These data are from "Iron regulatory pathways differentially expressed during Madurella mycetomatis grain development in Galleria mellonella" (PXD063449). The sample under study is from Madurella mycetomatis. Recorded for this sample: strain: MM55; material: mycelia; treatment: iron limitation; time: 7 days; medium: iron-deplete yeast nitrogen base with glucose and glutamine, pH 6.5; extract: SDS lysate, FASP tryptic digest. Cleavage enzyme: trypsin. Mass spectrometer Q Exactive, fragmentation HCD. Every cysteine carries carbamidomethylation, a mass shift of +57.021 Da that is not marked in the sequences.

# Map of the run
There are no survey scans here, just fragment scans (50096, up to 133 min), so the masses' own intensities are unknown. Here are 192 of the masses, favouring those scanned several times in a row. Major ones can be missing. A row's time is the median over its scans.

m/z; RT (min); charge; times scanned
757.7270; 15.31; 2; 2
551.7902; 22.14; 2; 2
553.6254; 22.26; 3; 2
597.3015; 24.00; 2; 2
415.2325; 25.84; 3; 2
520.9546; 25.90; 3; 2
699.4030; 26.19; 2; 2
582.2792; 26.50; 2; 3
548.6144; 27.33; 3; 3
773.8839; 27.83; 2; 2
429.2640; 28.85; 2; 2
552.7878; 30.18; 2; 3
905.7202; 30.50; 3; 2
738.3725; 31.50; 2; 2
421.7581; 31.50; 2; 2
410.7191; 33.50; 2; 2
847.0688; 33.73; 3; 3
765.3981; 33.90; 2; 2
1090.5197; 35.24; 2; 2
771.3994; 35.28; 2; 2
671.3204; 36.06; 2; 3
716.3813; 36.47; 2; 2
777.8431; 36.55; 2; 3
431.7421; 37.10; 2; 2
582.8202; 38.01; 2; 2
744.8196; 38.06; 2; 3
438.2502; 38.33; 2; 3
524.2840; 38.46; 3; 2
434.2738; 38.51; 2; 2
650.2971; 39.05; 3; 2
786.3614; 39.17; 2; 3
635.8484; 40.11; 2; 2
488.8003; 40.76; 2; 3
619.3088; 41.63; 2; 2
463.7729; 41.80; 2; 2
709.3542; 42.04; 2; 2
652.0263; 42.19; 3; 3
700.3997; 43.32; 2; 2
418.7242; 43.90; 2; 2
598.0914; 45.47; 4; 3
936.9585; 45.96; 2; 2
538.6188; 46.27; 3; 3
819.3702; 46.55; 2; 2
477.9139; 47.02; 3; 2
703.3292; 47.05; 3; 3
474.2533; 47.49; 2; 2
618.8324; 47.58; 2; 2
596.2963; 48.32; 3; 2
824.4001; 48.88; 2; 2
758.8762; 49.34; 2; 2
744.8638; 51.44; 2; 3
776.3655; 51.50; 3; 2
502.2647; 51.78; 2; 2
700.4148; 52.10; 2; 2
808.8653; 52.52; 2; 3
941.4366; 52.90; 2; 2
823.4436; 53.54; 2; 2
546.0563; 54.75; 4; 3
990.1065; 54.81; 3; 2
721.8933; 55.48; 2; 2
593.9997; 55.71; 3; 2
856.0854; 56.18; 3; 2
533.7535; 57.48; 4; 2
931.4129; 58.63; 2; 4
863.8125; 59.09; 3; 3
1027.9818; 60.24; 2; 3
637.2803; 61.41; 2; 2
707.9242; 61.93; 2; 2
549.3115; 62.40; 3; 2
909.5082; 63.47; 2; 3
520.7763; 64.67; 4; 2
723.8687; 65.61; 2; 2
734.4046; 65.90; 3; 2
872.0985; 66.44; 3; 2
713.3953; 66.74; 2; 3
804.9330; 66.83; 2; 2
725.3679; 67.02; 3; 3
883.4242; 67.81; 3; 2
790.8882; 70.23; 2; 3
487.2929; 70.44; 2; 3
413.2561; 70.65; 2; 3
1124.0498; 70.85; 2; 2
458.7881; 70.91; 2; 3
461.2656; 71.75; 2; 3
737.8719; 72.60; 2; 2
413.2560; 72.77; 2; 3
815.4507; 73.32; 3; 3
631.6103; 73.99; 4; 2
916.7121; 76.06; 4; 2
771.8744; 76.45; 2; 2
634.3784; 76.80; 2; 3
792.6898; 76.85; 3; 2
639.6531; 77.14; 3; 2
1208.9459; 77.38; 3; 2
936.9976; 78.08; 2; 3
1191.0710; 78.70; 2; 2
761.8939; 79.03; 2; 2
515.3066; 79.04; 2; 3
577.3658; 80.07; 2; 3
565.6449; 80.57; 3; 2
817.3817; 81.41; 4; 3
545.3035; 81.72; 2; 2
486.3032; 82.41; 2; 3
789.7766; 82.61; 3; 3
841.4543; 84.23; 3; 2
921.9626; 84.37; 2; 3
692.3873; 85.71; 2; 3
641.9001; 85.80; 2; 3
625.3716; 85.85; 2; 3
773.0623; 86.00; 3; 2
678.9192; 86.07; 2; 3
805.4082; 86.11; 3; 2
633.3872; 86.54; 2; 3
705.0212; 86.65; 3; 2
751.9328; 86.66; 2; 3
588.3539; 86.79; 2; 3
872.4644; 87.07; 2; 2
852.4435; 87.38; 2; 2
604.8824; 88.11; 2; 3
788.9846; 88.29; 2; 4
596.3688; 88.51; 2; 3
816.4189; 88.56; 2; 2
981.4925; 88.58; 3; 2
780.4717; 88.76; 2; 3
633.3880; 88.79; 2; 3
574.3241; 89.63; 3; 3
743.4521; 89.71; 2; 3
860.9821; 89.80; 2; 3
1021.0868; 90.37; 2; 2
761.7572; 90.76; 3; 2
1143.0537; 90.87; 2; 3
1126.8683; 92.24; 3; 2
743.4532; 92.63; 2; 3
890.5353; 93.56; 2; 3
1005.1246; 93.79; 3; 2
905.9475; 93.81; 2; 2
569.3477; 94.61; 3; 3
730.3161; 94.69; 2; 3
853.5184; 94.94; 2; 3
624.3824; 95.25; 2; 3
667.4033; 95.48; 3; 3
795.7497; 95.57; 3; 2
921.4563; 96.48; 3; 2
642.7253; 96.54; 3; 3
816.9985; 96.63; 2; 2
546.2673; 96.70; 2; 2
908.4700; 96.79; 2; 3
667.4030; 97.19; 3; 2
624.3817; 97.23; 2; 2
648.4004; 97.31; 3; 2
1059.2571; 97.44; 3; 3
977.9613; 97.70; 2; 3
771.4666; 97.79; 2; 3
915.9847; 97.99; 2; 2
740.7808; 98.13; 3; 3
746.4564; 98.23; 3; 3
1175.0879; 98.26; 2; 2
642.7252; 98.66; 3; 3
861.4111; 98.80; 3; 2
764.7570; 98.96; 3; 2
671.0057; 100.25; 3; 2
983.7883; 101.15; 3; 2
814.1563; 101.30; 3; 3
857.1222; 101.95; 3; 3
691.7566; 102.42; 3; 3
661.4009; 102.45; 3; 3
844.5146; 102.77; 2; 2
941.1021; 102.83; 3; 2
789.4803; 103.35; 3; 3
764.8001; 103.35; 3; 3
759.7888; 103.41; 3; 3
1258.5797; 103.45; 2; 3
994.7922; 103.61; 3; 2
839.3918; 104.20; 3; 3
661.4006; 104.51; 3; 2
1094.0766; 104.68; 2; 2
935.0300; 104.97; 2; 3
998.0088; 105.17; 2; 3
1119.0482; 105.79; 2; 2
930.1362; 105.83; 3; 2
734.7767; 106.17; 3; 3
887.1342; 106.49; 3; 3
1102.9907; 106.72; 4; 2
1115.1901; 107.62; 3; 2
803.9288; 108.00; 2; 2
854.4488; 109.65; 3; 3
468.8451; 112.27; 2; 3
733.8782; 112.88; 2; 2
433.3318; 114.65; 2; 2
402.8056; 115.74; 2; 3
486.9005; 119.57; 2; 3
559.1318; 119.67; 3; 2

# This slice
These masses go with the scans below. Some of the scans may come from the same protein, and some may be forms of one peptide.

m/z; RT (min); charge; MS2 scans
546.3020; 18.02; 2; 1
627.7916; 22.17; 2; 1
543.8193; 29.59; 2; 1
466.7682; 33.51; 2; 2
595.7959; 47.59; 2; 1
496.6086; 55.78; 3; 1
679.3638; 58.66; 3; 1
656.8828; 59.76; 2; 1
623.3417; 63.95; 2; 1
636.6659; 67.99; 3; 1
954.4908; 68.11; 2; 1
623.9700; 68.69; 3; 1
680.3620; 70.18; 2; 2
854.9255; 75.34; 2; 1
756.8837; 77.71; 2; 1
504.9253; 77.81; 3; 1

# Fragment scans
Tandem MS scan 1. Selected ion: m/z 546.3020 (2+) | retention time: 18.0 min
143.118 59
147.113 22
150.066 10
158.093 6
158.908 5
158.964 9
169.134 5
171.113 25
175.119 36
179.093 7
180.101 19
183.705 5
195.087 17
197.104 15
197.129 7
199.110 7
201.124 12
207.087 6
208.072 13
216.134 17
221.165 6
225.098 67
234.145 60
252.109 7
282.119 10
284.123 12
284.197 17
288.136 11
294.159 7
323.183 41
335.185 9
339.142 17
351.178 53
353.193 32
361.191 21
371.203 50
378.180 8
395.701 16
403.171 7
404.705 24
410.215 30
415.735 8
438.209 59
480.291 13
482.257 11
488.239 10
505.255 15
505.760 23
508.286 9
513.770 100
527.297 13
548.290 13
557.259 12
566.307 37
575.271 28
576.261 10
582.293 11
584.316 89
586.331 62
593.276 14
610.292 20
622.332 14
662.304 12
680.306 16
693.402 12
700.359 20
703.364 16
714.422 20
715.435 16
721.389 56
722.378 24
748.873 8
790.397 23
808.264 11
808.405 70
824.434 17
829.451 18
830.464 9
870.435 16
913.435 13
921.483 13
Assignment: GLISHGGVHSK
Reliability: confident, 99%
Protein: 2,3-bisphosphoglycerate-independent phosphoglycerate mutase (MMYC01_206046, A0A175VZ47)
Peak assignments: y6+ (584.32); y8+ (808.41); y2+ (234.15); a2+ (143.12); b8+ (721.39); internal-HGGV (351.18); y3+ (371.20); y6-H2O+ (566.31); y3-H2O+ (353.19); b2+ (171.11); y8++ (404.71); y8-H2O+ (790.40); y1+ (147.11); y7++ (361.19); internal-SHGG (339.14); y2-H2O+ (216.13); b3+ (284.20); y7-H2O+ (703.36); y8-H2O++ (395.70); b7+ (622.33); a5+ (480.29); y5+ (527.30); y9+ (921.48); a8+ (693.40); internal-SHG (282.12); b5+ (508.29); internal-HGG (252.11)

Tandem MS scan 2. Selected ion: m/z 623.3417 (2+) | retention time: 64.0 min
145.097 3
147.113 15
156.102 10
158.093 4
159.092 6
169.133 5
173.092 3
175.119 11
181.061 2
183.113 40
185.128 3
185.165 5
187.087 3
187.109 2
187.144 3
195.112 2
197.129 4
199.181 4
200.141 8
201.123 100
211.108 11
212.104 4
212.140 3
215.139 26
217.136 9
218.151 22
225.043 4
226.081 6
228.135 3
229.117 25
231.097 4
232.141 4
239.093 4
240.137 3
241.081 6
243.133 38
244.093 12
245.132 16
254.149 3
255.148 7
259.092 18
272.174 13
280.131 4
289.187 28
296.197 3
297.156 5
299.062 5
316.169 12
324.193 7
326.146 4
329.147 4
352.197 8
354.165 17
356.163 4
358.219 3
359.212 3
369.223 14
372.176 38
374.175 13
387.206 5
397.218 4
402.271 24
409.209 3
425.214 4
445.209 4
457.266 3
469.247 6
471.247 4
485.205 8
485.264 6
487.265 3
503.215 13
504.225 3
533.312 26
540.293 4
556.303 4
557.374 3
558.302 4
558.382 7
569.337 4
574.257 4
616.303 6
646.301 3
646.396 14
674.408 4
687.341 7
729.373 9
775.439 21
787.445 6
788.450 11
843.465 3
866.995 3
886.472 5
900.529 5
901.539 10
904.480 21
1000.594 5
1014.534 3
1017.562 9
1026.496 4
Assignment: EVIEEIMLAAK
Reliability: confident, 99%
Protein: 2,3-bisphosphoglycerate-independent phosphoglycerate mutase (MMYC01_206046, A0A175VZ47)
Peak assignments: a2+ (201.12); internal-IEE (372.18); y3+ (289.19); y5+ (533.31); b2+ (229.12); y4+ (402.27); y2+ (218.15); y8+ (904.48); y7+ (775.44); internal-IEE-H2O (354.17); y1+ (147.11); y6+ (646.40); internal-EEIM (503.22); internal-EIM (374.18); internal-MLA (316.17); b2-H2O+ (211.11); y9+ (1017.56); y2-H2O+ (200.14); b3-H2O+ (324.19); internal-IEEI (485.26); y8-H2O+ (886.47); internal-MLAA (387.21); b4+ (471.25); internal-EIM-H2O (356.16); internal-IML (358.22)

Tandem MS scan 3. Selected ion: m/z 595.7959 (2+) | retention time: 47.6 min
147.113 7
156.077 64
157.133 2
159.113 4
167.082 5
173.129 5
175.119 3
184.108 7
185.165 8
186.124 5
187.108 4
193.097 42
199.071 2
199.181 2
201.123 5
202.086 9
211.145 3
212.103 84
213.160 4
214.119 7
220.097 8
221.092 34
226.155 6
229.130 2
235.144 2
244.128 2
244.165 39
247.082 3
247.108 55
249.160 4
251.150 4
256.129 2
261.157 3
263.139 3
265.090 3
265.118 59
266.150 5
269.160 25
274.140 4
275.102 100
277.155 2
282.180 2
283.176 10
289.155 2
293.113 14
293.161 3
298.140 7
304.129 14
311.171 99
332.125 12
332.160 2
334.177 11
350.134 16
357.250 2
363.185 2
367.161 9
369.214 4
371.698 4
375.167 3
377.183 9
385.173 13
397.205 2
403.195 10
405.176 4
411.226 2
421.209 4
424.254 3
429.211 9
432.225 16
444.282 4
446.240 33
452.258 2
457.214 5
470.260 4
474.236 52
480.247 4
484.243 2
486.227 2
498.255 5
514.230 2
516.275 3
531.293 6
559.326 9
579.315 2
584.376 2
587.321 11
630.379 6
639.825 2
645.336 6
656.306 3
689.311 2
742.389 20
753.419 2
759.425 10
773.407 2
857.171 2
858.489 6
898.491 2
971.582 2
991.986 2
Assignment: EYGVPNVYIH
Reliability: confident, 99%
Protein: 2,3-bisphosphoglycerate-independent phosphoglycerate mutase (MMYC01_206046, A0A175VZ47)
Peak assignments: b2-H2O+ (275.10); internal-VPN (311.17); y1+ (156.08); a2+ (265.12); internal-PNVY (474.24); y2+ (269.16); y6+ (742.39); b3+ (350.13); y3+ (432.23); b2+ (293.11); b3-H2O+ (332.13); internal-PNVYI (587.32); internal-NVY (377.18); y4+ (531.29); y5+ (645.34); y2-H2O+ (251.15); y6++ (371.70); y6-NH3++ (363.19)

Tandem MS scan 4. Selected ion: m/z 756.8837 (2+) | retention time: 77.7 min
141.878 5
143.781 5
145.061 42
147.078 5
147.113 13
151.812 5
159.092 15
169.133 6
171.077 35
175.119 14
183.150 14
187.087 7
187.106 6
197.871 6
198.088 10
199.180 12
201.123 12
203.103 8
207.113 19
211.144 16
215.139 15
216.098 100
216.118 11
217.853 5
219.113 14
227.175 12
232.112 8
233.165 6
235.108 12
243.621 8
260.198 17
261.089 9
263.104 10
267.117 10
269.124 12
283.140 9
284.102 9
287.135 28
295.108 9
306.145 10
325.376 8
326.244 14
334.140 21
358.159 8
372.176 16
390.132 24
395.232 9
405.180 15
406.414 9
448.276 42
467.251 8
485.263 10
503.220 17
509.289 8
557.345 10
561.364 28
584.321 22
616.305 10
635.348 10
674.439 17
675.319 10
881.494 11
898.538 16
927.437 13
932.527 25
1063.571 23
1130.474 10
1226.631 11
Assignment: SGAAYMEELLSTIK
Reliability: confident, 99%
Protein: 2,3-bisphosphoglycerate-independent phosphoglycerate mutase (MMYC01_206046, A0A175VZ47)
Peak assignments: b3+ (216.10); y4+ (448.28); b2+ (145.06); b4+ (287.14); y5+ (561.36); y8+ (932.53); internal-MEE (390.13); y9+ (1063.57); y2+ (260.20); y6+ (674.44); internal-MEEL (503.22); internal-EEL (372.18); y1+ (147.11); b4-H2O+ (269.12); y10+ (1226.63); b3-H2O+ (198.09); internal-EELL (485.26); internal-AAY (306.15)

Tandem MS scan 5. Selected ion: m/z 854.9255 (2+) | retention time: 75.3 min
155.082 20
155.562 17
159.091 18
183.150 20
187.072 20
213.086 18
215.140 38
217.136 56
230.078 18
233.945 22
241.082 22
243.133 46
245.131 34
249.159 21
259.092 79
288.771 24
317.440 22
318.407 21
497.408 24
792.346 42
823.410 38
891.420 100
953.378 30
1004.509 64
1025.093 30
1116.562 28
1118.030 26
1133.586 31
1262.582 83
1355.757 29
Assignment: GEFSKNEVIEEIMLA
Reliability: likely, 80%
Other possibilities: something unlisted [unlikely, 20%]
Protein: 2,3-bisphosphoglycerate-independent phosphoglycerate mutase (MMYC01_206046, A0A175VZ47), if the peptide is right
Peak assignments: b8+ (891.42); b11+ (1262.58); b9+ (1004.51); b7+ (792.35); b2+ (187.07)

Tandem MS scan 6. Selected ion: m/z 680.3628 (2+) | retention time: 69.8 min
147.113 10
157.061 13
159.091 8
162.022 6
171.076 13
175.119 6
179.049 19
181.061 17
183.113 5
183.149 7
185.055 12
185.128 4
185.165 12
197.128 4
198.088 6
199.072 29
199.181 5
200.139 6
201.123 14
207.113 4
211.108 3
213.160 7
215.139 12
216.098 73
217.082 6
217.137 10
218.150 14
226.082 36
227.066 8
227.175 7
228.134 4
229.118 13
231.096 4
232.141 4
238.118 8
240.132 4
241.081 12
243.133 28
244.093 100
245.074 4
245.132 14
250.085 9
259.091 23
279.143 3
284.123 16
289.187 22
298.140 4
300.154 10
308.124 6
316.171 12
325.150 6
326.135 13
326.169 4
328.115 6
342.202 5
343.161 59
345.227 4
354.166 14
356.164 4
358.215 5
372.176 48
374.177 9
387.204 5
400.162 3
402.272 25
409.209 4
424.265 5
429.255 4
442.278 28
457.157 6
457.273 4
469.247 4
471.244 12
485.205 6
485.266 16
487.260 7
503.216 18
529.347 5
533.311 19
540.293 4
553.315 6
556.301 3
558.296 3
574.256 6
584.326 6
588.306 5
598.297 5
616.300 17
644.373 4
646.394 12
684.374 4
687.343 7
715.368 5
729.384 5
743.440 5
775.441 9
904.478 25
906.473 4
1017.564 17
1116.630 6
Against scan 2, this peptide measures about 114.04 Da heavier. Recurring here: that scan's y2+, y3+, y4+, y5+, y6+, y7+, y8+ and y9+. Shifted by that mass: scan 2's b2+ to 343.16 (b3+ here).
Assignment: NEVIEEIMLAAK
Reliability: confident, 99%
Protein: 2,3-bisphosphoglycerate-independent phosphoglycerate mutase (MMYC01_206046, A0A175VZ47)
Peak assignments: b2+ (244.09); a2+ (216.10); b3+ (343.16); internal-IEE (372.18); b2-H2O+ (226.08); y4+ (402.27); y8+ (904.48); y3+ (289.19); y5+ (533.31); internal-EEIM (503.22); y9+ (1017.56); y2+ (218.15); y2-NH3+ (201.12); internal-IEE-H2O (354.17); b3-NH3+ (326.14); y6+ (646.39); internal-EVIE (471.24); internal-MLA (316.17); y1+ (147.11); internal-EIM (374.18); y7+ (775.44); b2-NH3+ (227.07); internal-EIML (487.26); b3-H2O+ (325.15); y2-H2O+ (200.14); y10+ (1116.63); internal-EVI (342.20); internal-IML (358.22); internal-MLAA (387.20); internal-EIM-H2O (356.16); internal-IMLA (429.26)

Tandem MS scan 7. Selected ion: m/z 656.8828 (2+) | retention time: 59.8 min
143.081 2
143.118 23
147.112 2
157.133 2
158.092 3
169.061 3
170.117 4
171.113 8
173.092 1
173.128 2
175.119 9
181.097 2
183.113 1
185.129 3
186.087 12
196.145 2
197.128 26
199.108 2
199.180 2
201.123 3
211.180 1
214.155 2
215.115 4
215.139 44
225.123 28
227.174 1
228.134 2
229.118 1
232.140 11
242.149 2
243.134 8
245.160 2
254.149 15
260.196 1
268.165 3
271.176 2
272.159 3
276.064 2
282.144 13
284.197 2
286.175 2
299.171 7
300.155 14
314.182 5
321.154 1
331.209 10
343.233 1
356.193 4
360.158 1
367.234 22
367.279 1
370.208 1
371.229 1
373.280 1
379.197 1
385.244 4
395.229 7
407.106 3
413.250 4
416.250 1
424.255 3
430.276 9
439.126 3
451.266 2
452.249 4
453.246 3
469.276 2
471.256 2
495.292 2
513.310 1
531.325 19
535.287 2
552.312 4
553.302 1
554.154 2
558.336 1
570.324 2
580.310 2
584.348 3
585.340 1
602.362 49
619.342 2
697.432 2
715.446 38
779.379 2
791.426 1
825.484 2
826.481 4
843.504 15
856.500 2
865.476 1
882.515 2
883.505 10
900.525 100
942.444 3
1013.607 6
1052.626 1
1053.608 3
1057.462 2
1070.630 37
Assignment: EIGIGQIATVVGR
Reliability: confident, 99%
Protein: 2,3-bisphosphoglycerate-independent phosphoglycerate mutase (MMYC01_206046, A0A175VZ47)
Peak assignments: y9+ (900.53); y6+ (602.36); a2+ (215.14); y7+ (715.45); y11+ (1070.63); b2-H2O+ (225.12); internal-IG-CO (143.12); y5+ (531.33); y8+ (843.50); b3+ (300.16); b3-H2O+ (282.14); internal-GQ (186.09); y2+ (232.14); y3+ (331.21); y1+ (175.12); y4+ (430.28); b2+ (243.13); internal-IG (171.11); b4-H2O+ (395.23); internal-IGQ (299.17); y10+ (1013.61); y3-NH3+ (314.18); internal-GIGQ (356.19); y2-NH3+ (215.12); b5-H2O+ (452.25); y8-NH3+ (826.48); y4-NH3+ (413.25); internal-IATV (385.24); a3+ (272.16); y1-NH3+ (158.09); y11-NH3+ (1053.61); internal-IAT-H2O (268.17); internal-TV (201.12); internal-IA (185.13); y6-H2O+ (584.35); internal-GIG (228.13); y9-H2O+ (882.52); internal-IA-CO (157.13); internal-TV-CO (173.13); b6-H2O+ (580.31); internal-QI-CO (214.16); y7-H2O+ (697.43); internal-IGI (284.20); internal-QI (242.15); internal-IAT (286.18); y6-NH3+ (585.34); internal-GQIA (370.21); internal-AT (173.09); b9-H2O+ (865.48); internal-TV-H2O (183.11); y11-H2O+ (1052.63); internal-ATVV (371.23); y5-H2O+ (513.31)
Likely co-fragmented peptide: AALDYCDMLLK (2+, m/z 656.82): b2+ (143.08); y1+ (147.11); y2+ (260.20); y3+ (373.28); y6+ (779.38); y7+ (942.44); y8+ (1057.46)

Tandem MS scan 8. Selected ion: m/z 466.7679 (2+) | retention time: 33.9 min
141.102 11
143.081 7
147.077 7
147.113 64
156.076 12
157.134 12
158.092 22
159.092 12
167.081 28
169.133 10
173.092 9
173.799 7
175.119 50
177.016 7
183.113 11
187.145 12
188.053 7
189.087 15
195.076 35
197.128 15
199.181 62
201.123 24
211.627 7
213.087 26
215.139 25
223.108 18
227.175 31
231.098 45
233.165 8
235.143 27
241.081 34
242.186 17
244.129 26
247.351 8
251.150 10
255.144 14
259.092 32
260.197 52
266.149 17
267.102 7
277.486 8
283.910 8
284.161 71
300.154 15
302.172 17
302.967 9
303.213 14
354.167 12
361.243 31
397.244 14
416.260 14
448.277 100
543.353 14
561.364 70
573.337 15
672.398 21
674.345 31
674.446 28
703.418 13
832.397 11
Compared with scan 4, this peptide measures about 580.23 Da lighter. Shared peaks include scan 4's y1+, y2+, y4+, y5+ and y6+.
Assignment: EELLSTIK
Reliability: confident, 99%
Protein: 2,3-bisphosphoglycerate-independent phosphoglycerate mutase (MMYC01_206046, A0A175VZ47)
Peak assignments: y4+ (448.28); internal-LST-H2O (284.16); y5+ (561.36); y1+ (147.11); y2+ (260.20); a2+ (231.10); b2-H2O+ (241.08); b2+ (259.09); y3+ (361.24); y6+ (674.45); internal-LST (302.17); y2-H2O+ (242.19); y5-H2O+ (543.35); b3-H2O+ (354.17)

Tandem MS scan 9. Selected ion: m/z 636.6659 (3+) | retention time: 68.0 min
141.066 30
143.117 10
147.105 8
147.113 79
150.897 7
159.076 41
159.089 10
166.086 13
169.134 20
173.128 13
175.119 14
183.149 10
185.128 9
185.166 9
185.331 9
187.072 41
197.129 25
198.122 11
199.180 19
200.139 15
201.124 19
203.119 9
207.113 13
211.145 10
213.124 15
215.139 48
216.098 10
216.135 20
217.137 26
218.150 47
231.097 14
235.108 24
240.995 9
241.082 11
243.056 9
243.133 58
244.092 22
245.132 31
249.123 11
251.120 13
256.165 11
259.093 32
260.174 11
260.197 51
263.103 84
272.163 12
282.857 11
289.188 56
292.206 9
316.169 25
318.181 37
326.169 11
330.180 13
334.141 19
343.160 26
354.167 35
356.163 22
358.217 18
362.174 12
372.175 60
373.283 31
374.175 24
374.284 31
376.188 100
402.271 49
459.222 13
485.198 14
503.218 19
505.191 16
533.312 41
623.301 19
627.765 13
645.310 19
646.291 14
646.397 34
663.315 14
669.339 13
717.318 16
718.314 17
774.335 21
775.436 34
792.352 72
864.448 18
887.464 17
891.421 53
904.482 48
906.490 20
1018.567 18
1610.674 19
Compared with scan 6, the neutral mass is about 548.26 Da heavier. Recurring here: that scan's y1+, y2+, y3+, y4+, y5+, y6+, y7+ and y8+. Shifted by that mass: scan 6's b2+ to 792.35 (b7+ here), b3+ to 891.42 (b8+ here).
Assignment: GEFSKNEVIEEIMLAAK
Reliability: confident, 99%
Protein: 2,3-bisphosphoglycerate-independent phosphoglycerate mutase (MMYC01_206046, A0A175VZ47)
Peak assignments: y1+ (147.11); b7+ (792.35); internal-IEE (372.18); y3+ (289.19); b8+ (891.42); y4+ (402.27); y8+ (904.48); y2+ (218.15); y5+ (533.31); b2+ (187.07); a2+ (159.08); internal-IEE-H2O (354.17); y7+ (775.44); y6+ (646.40); internal-NEV (343.16); internal-MLA (316.17); internal-EIM (374.18); internal-EIM-H2O (356.16); b7-H2O+ (774.34); y2-NH3+ (201.12); internal-EEIM (503.22); b3+ (334.14); internal-IML (358.22); y2-H2O+ (200.14); b6+ (663.32); internal-SKNE (459.22); internal-SKN (330.18); y3-NH3+ (272.16); internal-LAA (256.17)

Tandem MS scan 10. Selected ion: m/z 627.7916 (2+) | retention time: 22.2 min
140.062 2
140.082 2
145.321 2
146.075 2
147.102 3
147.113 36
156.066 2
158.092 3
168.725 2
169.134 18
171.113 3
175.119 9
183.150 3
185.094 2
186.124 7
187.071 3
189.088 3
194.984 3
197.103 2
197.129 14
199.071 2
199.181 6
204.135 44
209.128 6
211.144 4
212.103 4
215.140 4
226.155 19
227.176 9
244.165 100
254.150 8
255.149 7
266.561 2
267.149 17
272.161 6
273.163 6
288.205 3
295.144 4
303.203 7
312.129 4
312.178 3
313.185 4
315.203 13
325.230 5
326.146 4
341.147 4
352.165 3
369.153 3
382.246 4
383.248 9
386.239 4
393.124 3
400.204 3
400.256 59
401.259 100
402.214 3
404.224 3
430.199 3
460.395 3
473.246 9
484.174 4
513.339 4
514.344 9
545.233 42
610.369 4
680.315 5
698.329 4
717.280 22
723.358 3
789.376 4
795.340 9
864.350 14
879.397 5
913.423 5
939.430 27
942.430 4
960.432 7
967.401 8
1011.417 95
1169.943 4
Assignment: FFGDGRDTDPK
Reliability: confident, 98%
Protein: 2,3-bisphosphoglycerate-independent phosphoglycerate mutase (MMYC01_206046, A0A175VZ47)
Peak assignments: y2+ (244.17); b9+ (1011.42); y1+ (147.11); y2-H2O+ (226.16); a2+ (267.15); b7+ (795.34); y9+ (960.43); b6+ (680.32); b2+ (295.14); y9-H2O+ (942.43); b3+ (352.17)

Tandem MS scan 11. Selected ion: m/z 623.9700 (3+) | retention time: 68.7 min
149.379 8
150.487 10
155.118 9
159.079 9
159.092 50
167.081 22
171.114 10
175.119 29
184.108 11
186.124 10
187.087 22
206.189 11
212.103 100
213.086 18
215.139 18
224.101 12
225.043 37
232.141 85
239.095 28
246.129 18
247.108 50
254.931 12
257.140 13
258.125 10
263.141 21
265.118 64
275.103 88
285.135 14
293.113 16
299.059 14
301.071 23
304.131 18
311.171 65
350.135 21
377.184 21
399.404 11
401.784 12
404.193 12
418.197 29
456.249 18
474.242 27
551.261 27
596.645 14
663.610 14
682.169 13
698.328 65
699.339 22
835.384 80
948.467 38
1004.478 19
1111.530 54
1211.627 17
Against scan 3, this peptide measures about 679.31 Da heavier. Recurring here: that scan's b2+ and b3+. Moved by the same mass: scan 3's y1+ to 835.38 (y7+ here), y2+ to 948.47 (y8+ here), y3+ to 1111.53 (y9+ here).
Assignment: EYGVPNVYIHFFGDGR
Reliability: confident, 99%
Protein: 2,3-bisphosphoglycerate-independent phosphoglycerate mutase (MMYC01_206046, A0A175VZ47)
Peak assignments: internal-PN (212.10); b2-H2O+ (275.10); y2+ (232.14); y7+ (835.38); internal-VPN (311.17); y6+ (698.33); a2+ (265.12); y9+ (1111.53); y8+ (948.47); y1+ (175.12); y7++ (418.20); y5+ (551.26); internal-VY (263.14); b3+ (350.14); internal-NVY (377.18); b2+ (293.11); internal-HF (285.14); internal-HF-CO (257.14); y4+ (404.19); internal-PN-CO (184.11)

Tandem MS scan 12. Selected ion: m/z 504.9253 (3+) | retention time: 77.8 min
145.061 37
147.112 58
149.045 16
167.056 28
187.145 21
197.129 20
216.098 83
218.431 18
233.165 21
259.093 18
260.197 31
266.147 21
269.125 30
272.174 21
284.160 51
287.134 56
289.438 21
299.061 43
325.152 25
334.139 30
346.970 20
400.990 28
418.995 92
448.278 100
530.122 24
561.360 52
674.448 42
The same neutral mass as scan 4, in a different charge state and at about the same time. Shared peaks include scan 4's b2+, b3+, b4+, y1+, y2+, y4+, y5+ and y6+.
Assignment: SGAAYMEELLSTIK
Reliability: confident, 99%
Protein: 2,3-bisphosphoglycerate-independent phosphoglycerate mutase (MMYC01_206046, A0A175VZ47)
Peak assignments: y4+ (448.28); b3+ (216.10); y1+ (147.11); b4+ (287.13); y5+ (561.36); y6+ (674.45); b2+ (145.06); y2+ (260.20); b4-H2O+ (269.13); internal-EE (259.09)

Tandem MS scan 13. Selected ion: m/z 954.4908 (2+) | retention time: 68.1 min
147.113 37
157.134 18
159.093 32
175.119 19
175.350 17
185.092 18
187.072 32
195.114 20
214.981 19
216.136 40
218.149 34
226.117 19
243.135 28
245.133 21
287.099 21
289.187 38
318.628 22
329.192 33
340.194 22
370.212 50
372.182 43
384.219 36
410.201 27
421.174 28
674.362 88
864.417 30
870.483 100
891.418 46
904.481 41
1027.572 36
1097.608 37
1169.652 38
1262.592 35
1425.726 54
The same neutral mass as scan 9, in a different charge state and at about the same time. Recurring here: that scan's b2+, b8+, y1+, y2+, y3+ and y8+.
Assignment: GEFSKNEVIEEIMLAAK
Reliability: confident, 99%
Protein: 2,3-bisphosphoglycerate-independent phosphoglycerate mutase (MMYC01_206046, A0A175VZ47)
Peak assignments: b8+ (891.42); y8+ (904.48); y3+ (289.19); y1+ (147.11); b11+ (1262.59); y2+ (218.15); b2+ (187.07); b4+ (421.17)

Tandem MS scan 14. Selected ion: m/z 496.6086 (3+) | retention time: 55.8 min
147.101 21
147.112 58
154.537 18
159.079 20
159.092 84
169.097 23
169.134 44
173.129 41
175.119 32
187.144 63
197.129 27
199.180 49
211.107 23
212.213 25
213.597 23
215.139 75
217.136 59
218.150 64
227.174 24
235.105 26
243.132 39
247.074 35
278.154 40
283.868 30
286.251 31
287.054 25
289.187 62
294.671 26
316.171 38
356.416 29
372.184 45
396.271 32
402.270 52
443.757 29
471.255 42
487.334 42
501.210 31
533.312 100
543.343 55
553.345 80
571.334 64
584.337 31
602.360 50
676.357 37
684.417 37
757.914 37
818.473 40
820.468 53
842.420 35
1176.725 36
Compared with scan 6, this peptide measures about 128.09 Da heavier. The peaks in common include that scan's y1+, y2+, y3+, y4+ and y5+. Shifted by that mass: scan 6's b2+ to 372.18 (b3+ here), b3+ to 471.26 (b4+ here).
Assignment: KNEVIEEIMLAAK
Reliability: confident, 99%
Protein: 2,3-bisphosphoglycerate-independent phosphoglycerate mutase (MMYC01_206046, A0A175VZ47)
Peak assignments: y5+ (533.31); y2+ (218.15); y3+ (289.19); y1+ (147.11); y4+ (402.27); b3+ (372.18); b4+ (471.26); internal-MLA (316.17); b7+ (842.42); b5+ (584.34)

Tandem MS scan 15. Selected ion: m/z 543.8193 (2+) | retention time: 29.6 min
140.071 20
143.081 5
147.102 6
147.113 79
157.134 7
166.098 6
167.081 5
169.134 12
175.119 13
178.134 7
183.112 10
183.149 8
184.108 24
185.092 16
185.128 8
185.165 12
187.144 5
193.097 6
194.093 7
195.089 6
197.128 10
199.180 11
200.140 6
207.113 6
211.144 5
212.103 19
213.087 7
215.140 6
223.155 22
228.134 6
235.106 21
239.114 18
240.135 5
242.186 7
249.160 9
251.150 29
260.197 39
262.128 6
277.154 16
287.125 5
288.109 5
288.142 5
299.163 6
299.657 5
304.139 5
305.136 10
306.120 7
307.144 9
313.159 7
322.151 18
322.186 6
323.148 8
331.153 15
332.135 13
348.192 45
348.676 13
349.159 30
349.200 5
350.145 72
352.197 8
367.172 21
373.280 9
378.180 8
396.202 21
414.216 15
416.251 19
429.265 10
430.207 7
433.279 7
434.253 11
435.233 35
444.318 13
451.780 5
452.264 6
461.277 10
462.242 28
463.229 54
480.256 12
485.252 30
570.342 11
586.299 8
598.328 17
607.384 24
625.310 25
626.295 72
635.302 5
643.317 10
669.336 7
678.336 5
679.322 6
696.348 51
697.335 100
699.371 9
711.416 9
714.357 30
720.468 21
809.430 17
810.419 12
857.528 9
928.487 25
Assignment: QTHLYALLK
Reliability: confident, 99%
Protein: 2,3-bisphosphoglycerate-independent phosphoglycerate mutase (MMYC01_206046, A0A175VZ47)
Peak assignments: b6-NH3+ (697.34); y1+ (147.11); b5-NH3+ (626.30); b3-NH3+ (350.15); b4-NH3+ (463.23); b6-H2O+ (696.35); internal-LYA (348.19); y2+ (260.20); b6+ (714.36); internal-HLYA (485.25); b3-H2O+ (349.16); internal-HL (251.15); b4-H2O+ (462.24); b5-H2O+ (625.31); y5+ (607.38); internal-HL-CO (223.16); b3+ (367.17); internal-YA (235.11); y6+ (720.47); b2-H2O+ (212.10); internal-TH (239.11); b7-H2O+ (809.43); internal-LY (277.15); internal-HLY (414.22); b6-H2O++ (348.68); y4+ (444.32); b4+ (480.26); b7-NH3+ (810.42); internal-LYAL (461.28); y7++ (429.27); b5+ (643.32); internal-LY-CO (249.16); y7+ (857.53); y3+ (373.28); internal-AL (185.13); internal-THL (352.20); internal-AL-CO (157.13); b2-NH3+ (213.09); y2-H2O+ (242.19); b5-H2O++ (313.16); a4+ (452.26); internal-YA-CO (207.11)

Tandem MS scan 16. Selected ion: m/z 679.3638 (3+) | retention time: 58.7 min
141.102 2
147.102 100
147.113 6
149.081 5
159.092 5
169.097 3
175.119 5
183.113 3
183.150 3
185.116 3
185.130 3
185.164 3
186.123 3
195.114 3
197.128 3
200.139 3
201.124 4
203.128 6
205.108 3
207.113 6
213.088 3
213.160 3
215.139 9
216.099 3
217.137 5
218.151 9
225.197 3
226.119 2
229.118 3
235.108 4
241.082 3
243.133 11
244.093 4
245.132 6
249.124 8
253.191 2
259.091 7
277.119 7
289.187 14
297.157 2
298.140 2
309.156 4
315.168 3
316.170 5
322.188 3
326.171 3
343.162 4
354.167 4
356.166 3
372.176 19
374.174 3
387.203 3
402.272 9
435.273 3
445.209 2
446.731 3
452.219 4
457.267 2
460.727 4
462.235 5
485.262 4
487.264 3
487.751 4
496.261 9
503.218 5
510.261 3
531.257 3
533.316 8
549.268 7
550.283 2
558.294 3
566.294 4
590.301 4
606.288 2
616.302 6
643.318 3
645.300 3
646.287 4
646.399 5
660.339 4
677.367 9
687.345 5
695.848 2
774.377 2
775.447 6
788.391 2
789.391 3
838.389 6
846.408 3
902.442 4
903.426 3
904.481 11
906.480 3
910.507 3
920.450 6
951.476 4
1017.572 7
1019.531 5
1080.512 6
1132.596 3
Compared with scan 9, the neutral mass is about 128.09 Da heavier. Recurring here: that scan's y1+, y2+, y3+, y4+, y5+, y6+, y7+ and y8+. Moved by the same mass: that scan's b2+ to 315.17 (b3+ here), b3+ to 462.24 (b4+ here), b7+ to 920.45 (b8+ here), b8+ to 1019.53 (b9+ here).
Assignment: KGEFSKNEVIEEIMLAAK
Reliability: confident, 99%
Protein: 2,3-bisphosphoglycerate-independent phosphoglycerate mutase (MMYC01_206046, A0A175VZ47)
Peak assignments: internal-IEE (372.18); y3+ (289.19); y8+ (904.48); y2+ (218.15); y4+ (402.27); b6+ (677.37); y5+ (533.32); b5+ (549.27); y9+ (1017.57); y1+ (147.11); y7+ (775.45); b8+ (920.45); internal-EEIM (503.22); b4+ (462.24); b12-NH3++ (687.35); b9+ (1019.53); internal-MLA (316.17); b3-H2O++ (149.08); y6+ (646.40); internal-NEV (343.16); internal-IEE-H2O (354.17); y2-NH3+ (201.12); b8-NH3++ (452.22); b6-NH3+ (660.34); internal-IEEI (485.26); b8-H2O+ (902.44); b8++ (460.73); b5-H2O+ (531.26); b3+ (315.17); b8-NH3+ (903.43); y2-H2O+ (200.14); internal-EIM-H2O (356.17); b2-NH3+ (169.10); internal-EIM (374.17); b10+ (1132.60); b7-H2O++ (387.20); b2+ (186.12); b10-NH3++ (558.29); b9++ (510.26); b3-NH3+ (298.14); b3-H2O+ (297.16); b7-NH3+ (774.38); b4-NH3+ (445.21); b12++ (695.85)

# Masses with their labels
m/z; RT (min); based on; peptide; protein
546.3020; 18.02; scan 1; GLISHGGVHSK; 2,3-bisphosphoglycerate-independent phosphoglycerate mutase (A0A175VZ47)
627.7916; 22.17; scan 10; FFGDGRDTDPK; 2,3-bisphosphoglycerate-independent phosphoglycerate mutase (A0A175VZ47)
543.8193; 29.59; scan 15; QTHLYALLK; 2,3-bisphosphoglycerate-independent phosphoglycerate mutase (A0A175VZ47)
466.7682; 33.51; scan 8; EELLSTIK; 2,3-bisphosphoglycerate-independent phosphoglycerate mutase (A0A175VZ47)
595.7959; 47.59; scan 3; EYGVPNVYIH; 2,3-bisphosphoglycerate-independent phosphoglycerate mutase (A0A175VZ47)
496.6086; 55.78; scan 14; KNEVIEEIMLAAK; 2,3-bisphosphoglycerate-independent phosphoglycerate mutase (A0A175VZ47)
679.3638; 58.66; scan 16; KGEFSKNEVIEEIMLAAK; 2,3-bisphosphoglycerate-independent phosphoglycerate mutase (A0A175VZ47)
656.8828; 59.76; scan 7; EIGIGQIATVVGR; 2,3-bisphosphoglycerate-independent phosphoglycerate mutase (A0A175VZ47)
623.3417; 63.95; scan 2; EVIEEIMLAAK; 2,3-bisphosphoglycerate-independent phosphoglycerate mutase (A0A175VZ47)
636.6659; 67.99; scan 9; GEFSKNEVIEEIMLAAK; 2,3-bisphosphoglycerate-independent phosphoglycerate mutase (A0A175VZ47)
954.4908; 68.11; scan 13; GEFSKNEVIEEIMLAAK; 2,3-bisphosphoglycerate-independent phosphoglycerate mutase (A0A175VZ47)
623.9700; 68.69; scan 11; EYGVPNVYIHFFGDGR; 2,3-bisphosphoglycerate-independent phosphoglycerate mutase (A0A175VZ47)
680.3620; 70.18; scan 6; NEVIEEIMLAAK; 2,3-bisphosphoglycerate-independent phosphoglycerate mutase (A0A175VZ47)
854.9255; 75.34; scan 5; GEFSKNEVIEEIMLA (uncertain); 2,3-bisphosphoglycerate-independent phosphoglycerate mutase (A0A175VZ47), if the peptide is right
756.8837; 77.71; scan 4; SGAAYMEELLSTIK; 2,3-bisphosphoglycerate-independent phosphoglycerate mutase (A0A175VZ47)
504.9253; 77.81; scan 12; SGAAYMEELLSTIK; 2,3-bisphosphoglycerate-independent phosphoglycerate mutase (A0A175VZ47)

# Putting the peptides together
- Scans 1, 2, 3, 4, 6, 7, 8, 9, 10, 11, 12, 13, 14, 15 and 16: 13 peptides of 2,3-bisphosphoglycerate-independent phosphoglycerate mutase (MMYC01_206046, A0A175VZ47). These scans cover residues 93-110, 120-139 and 143-190 of its 519 residues. Scan 5 may belong here too.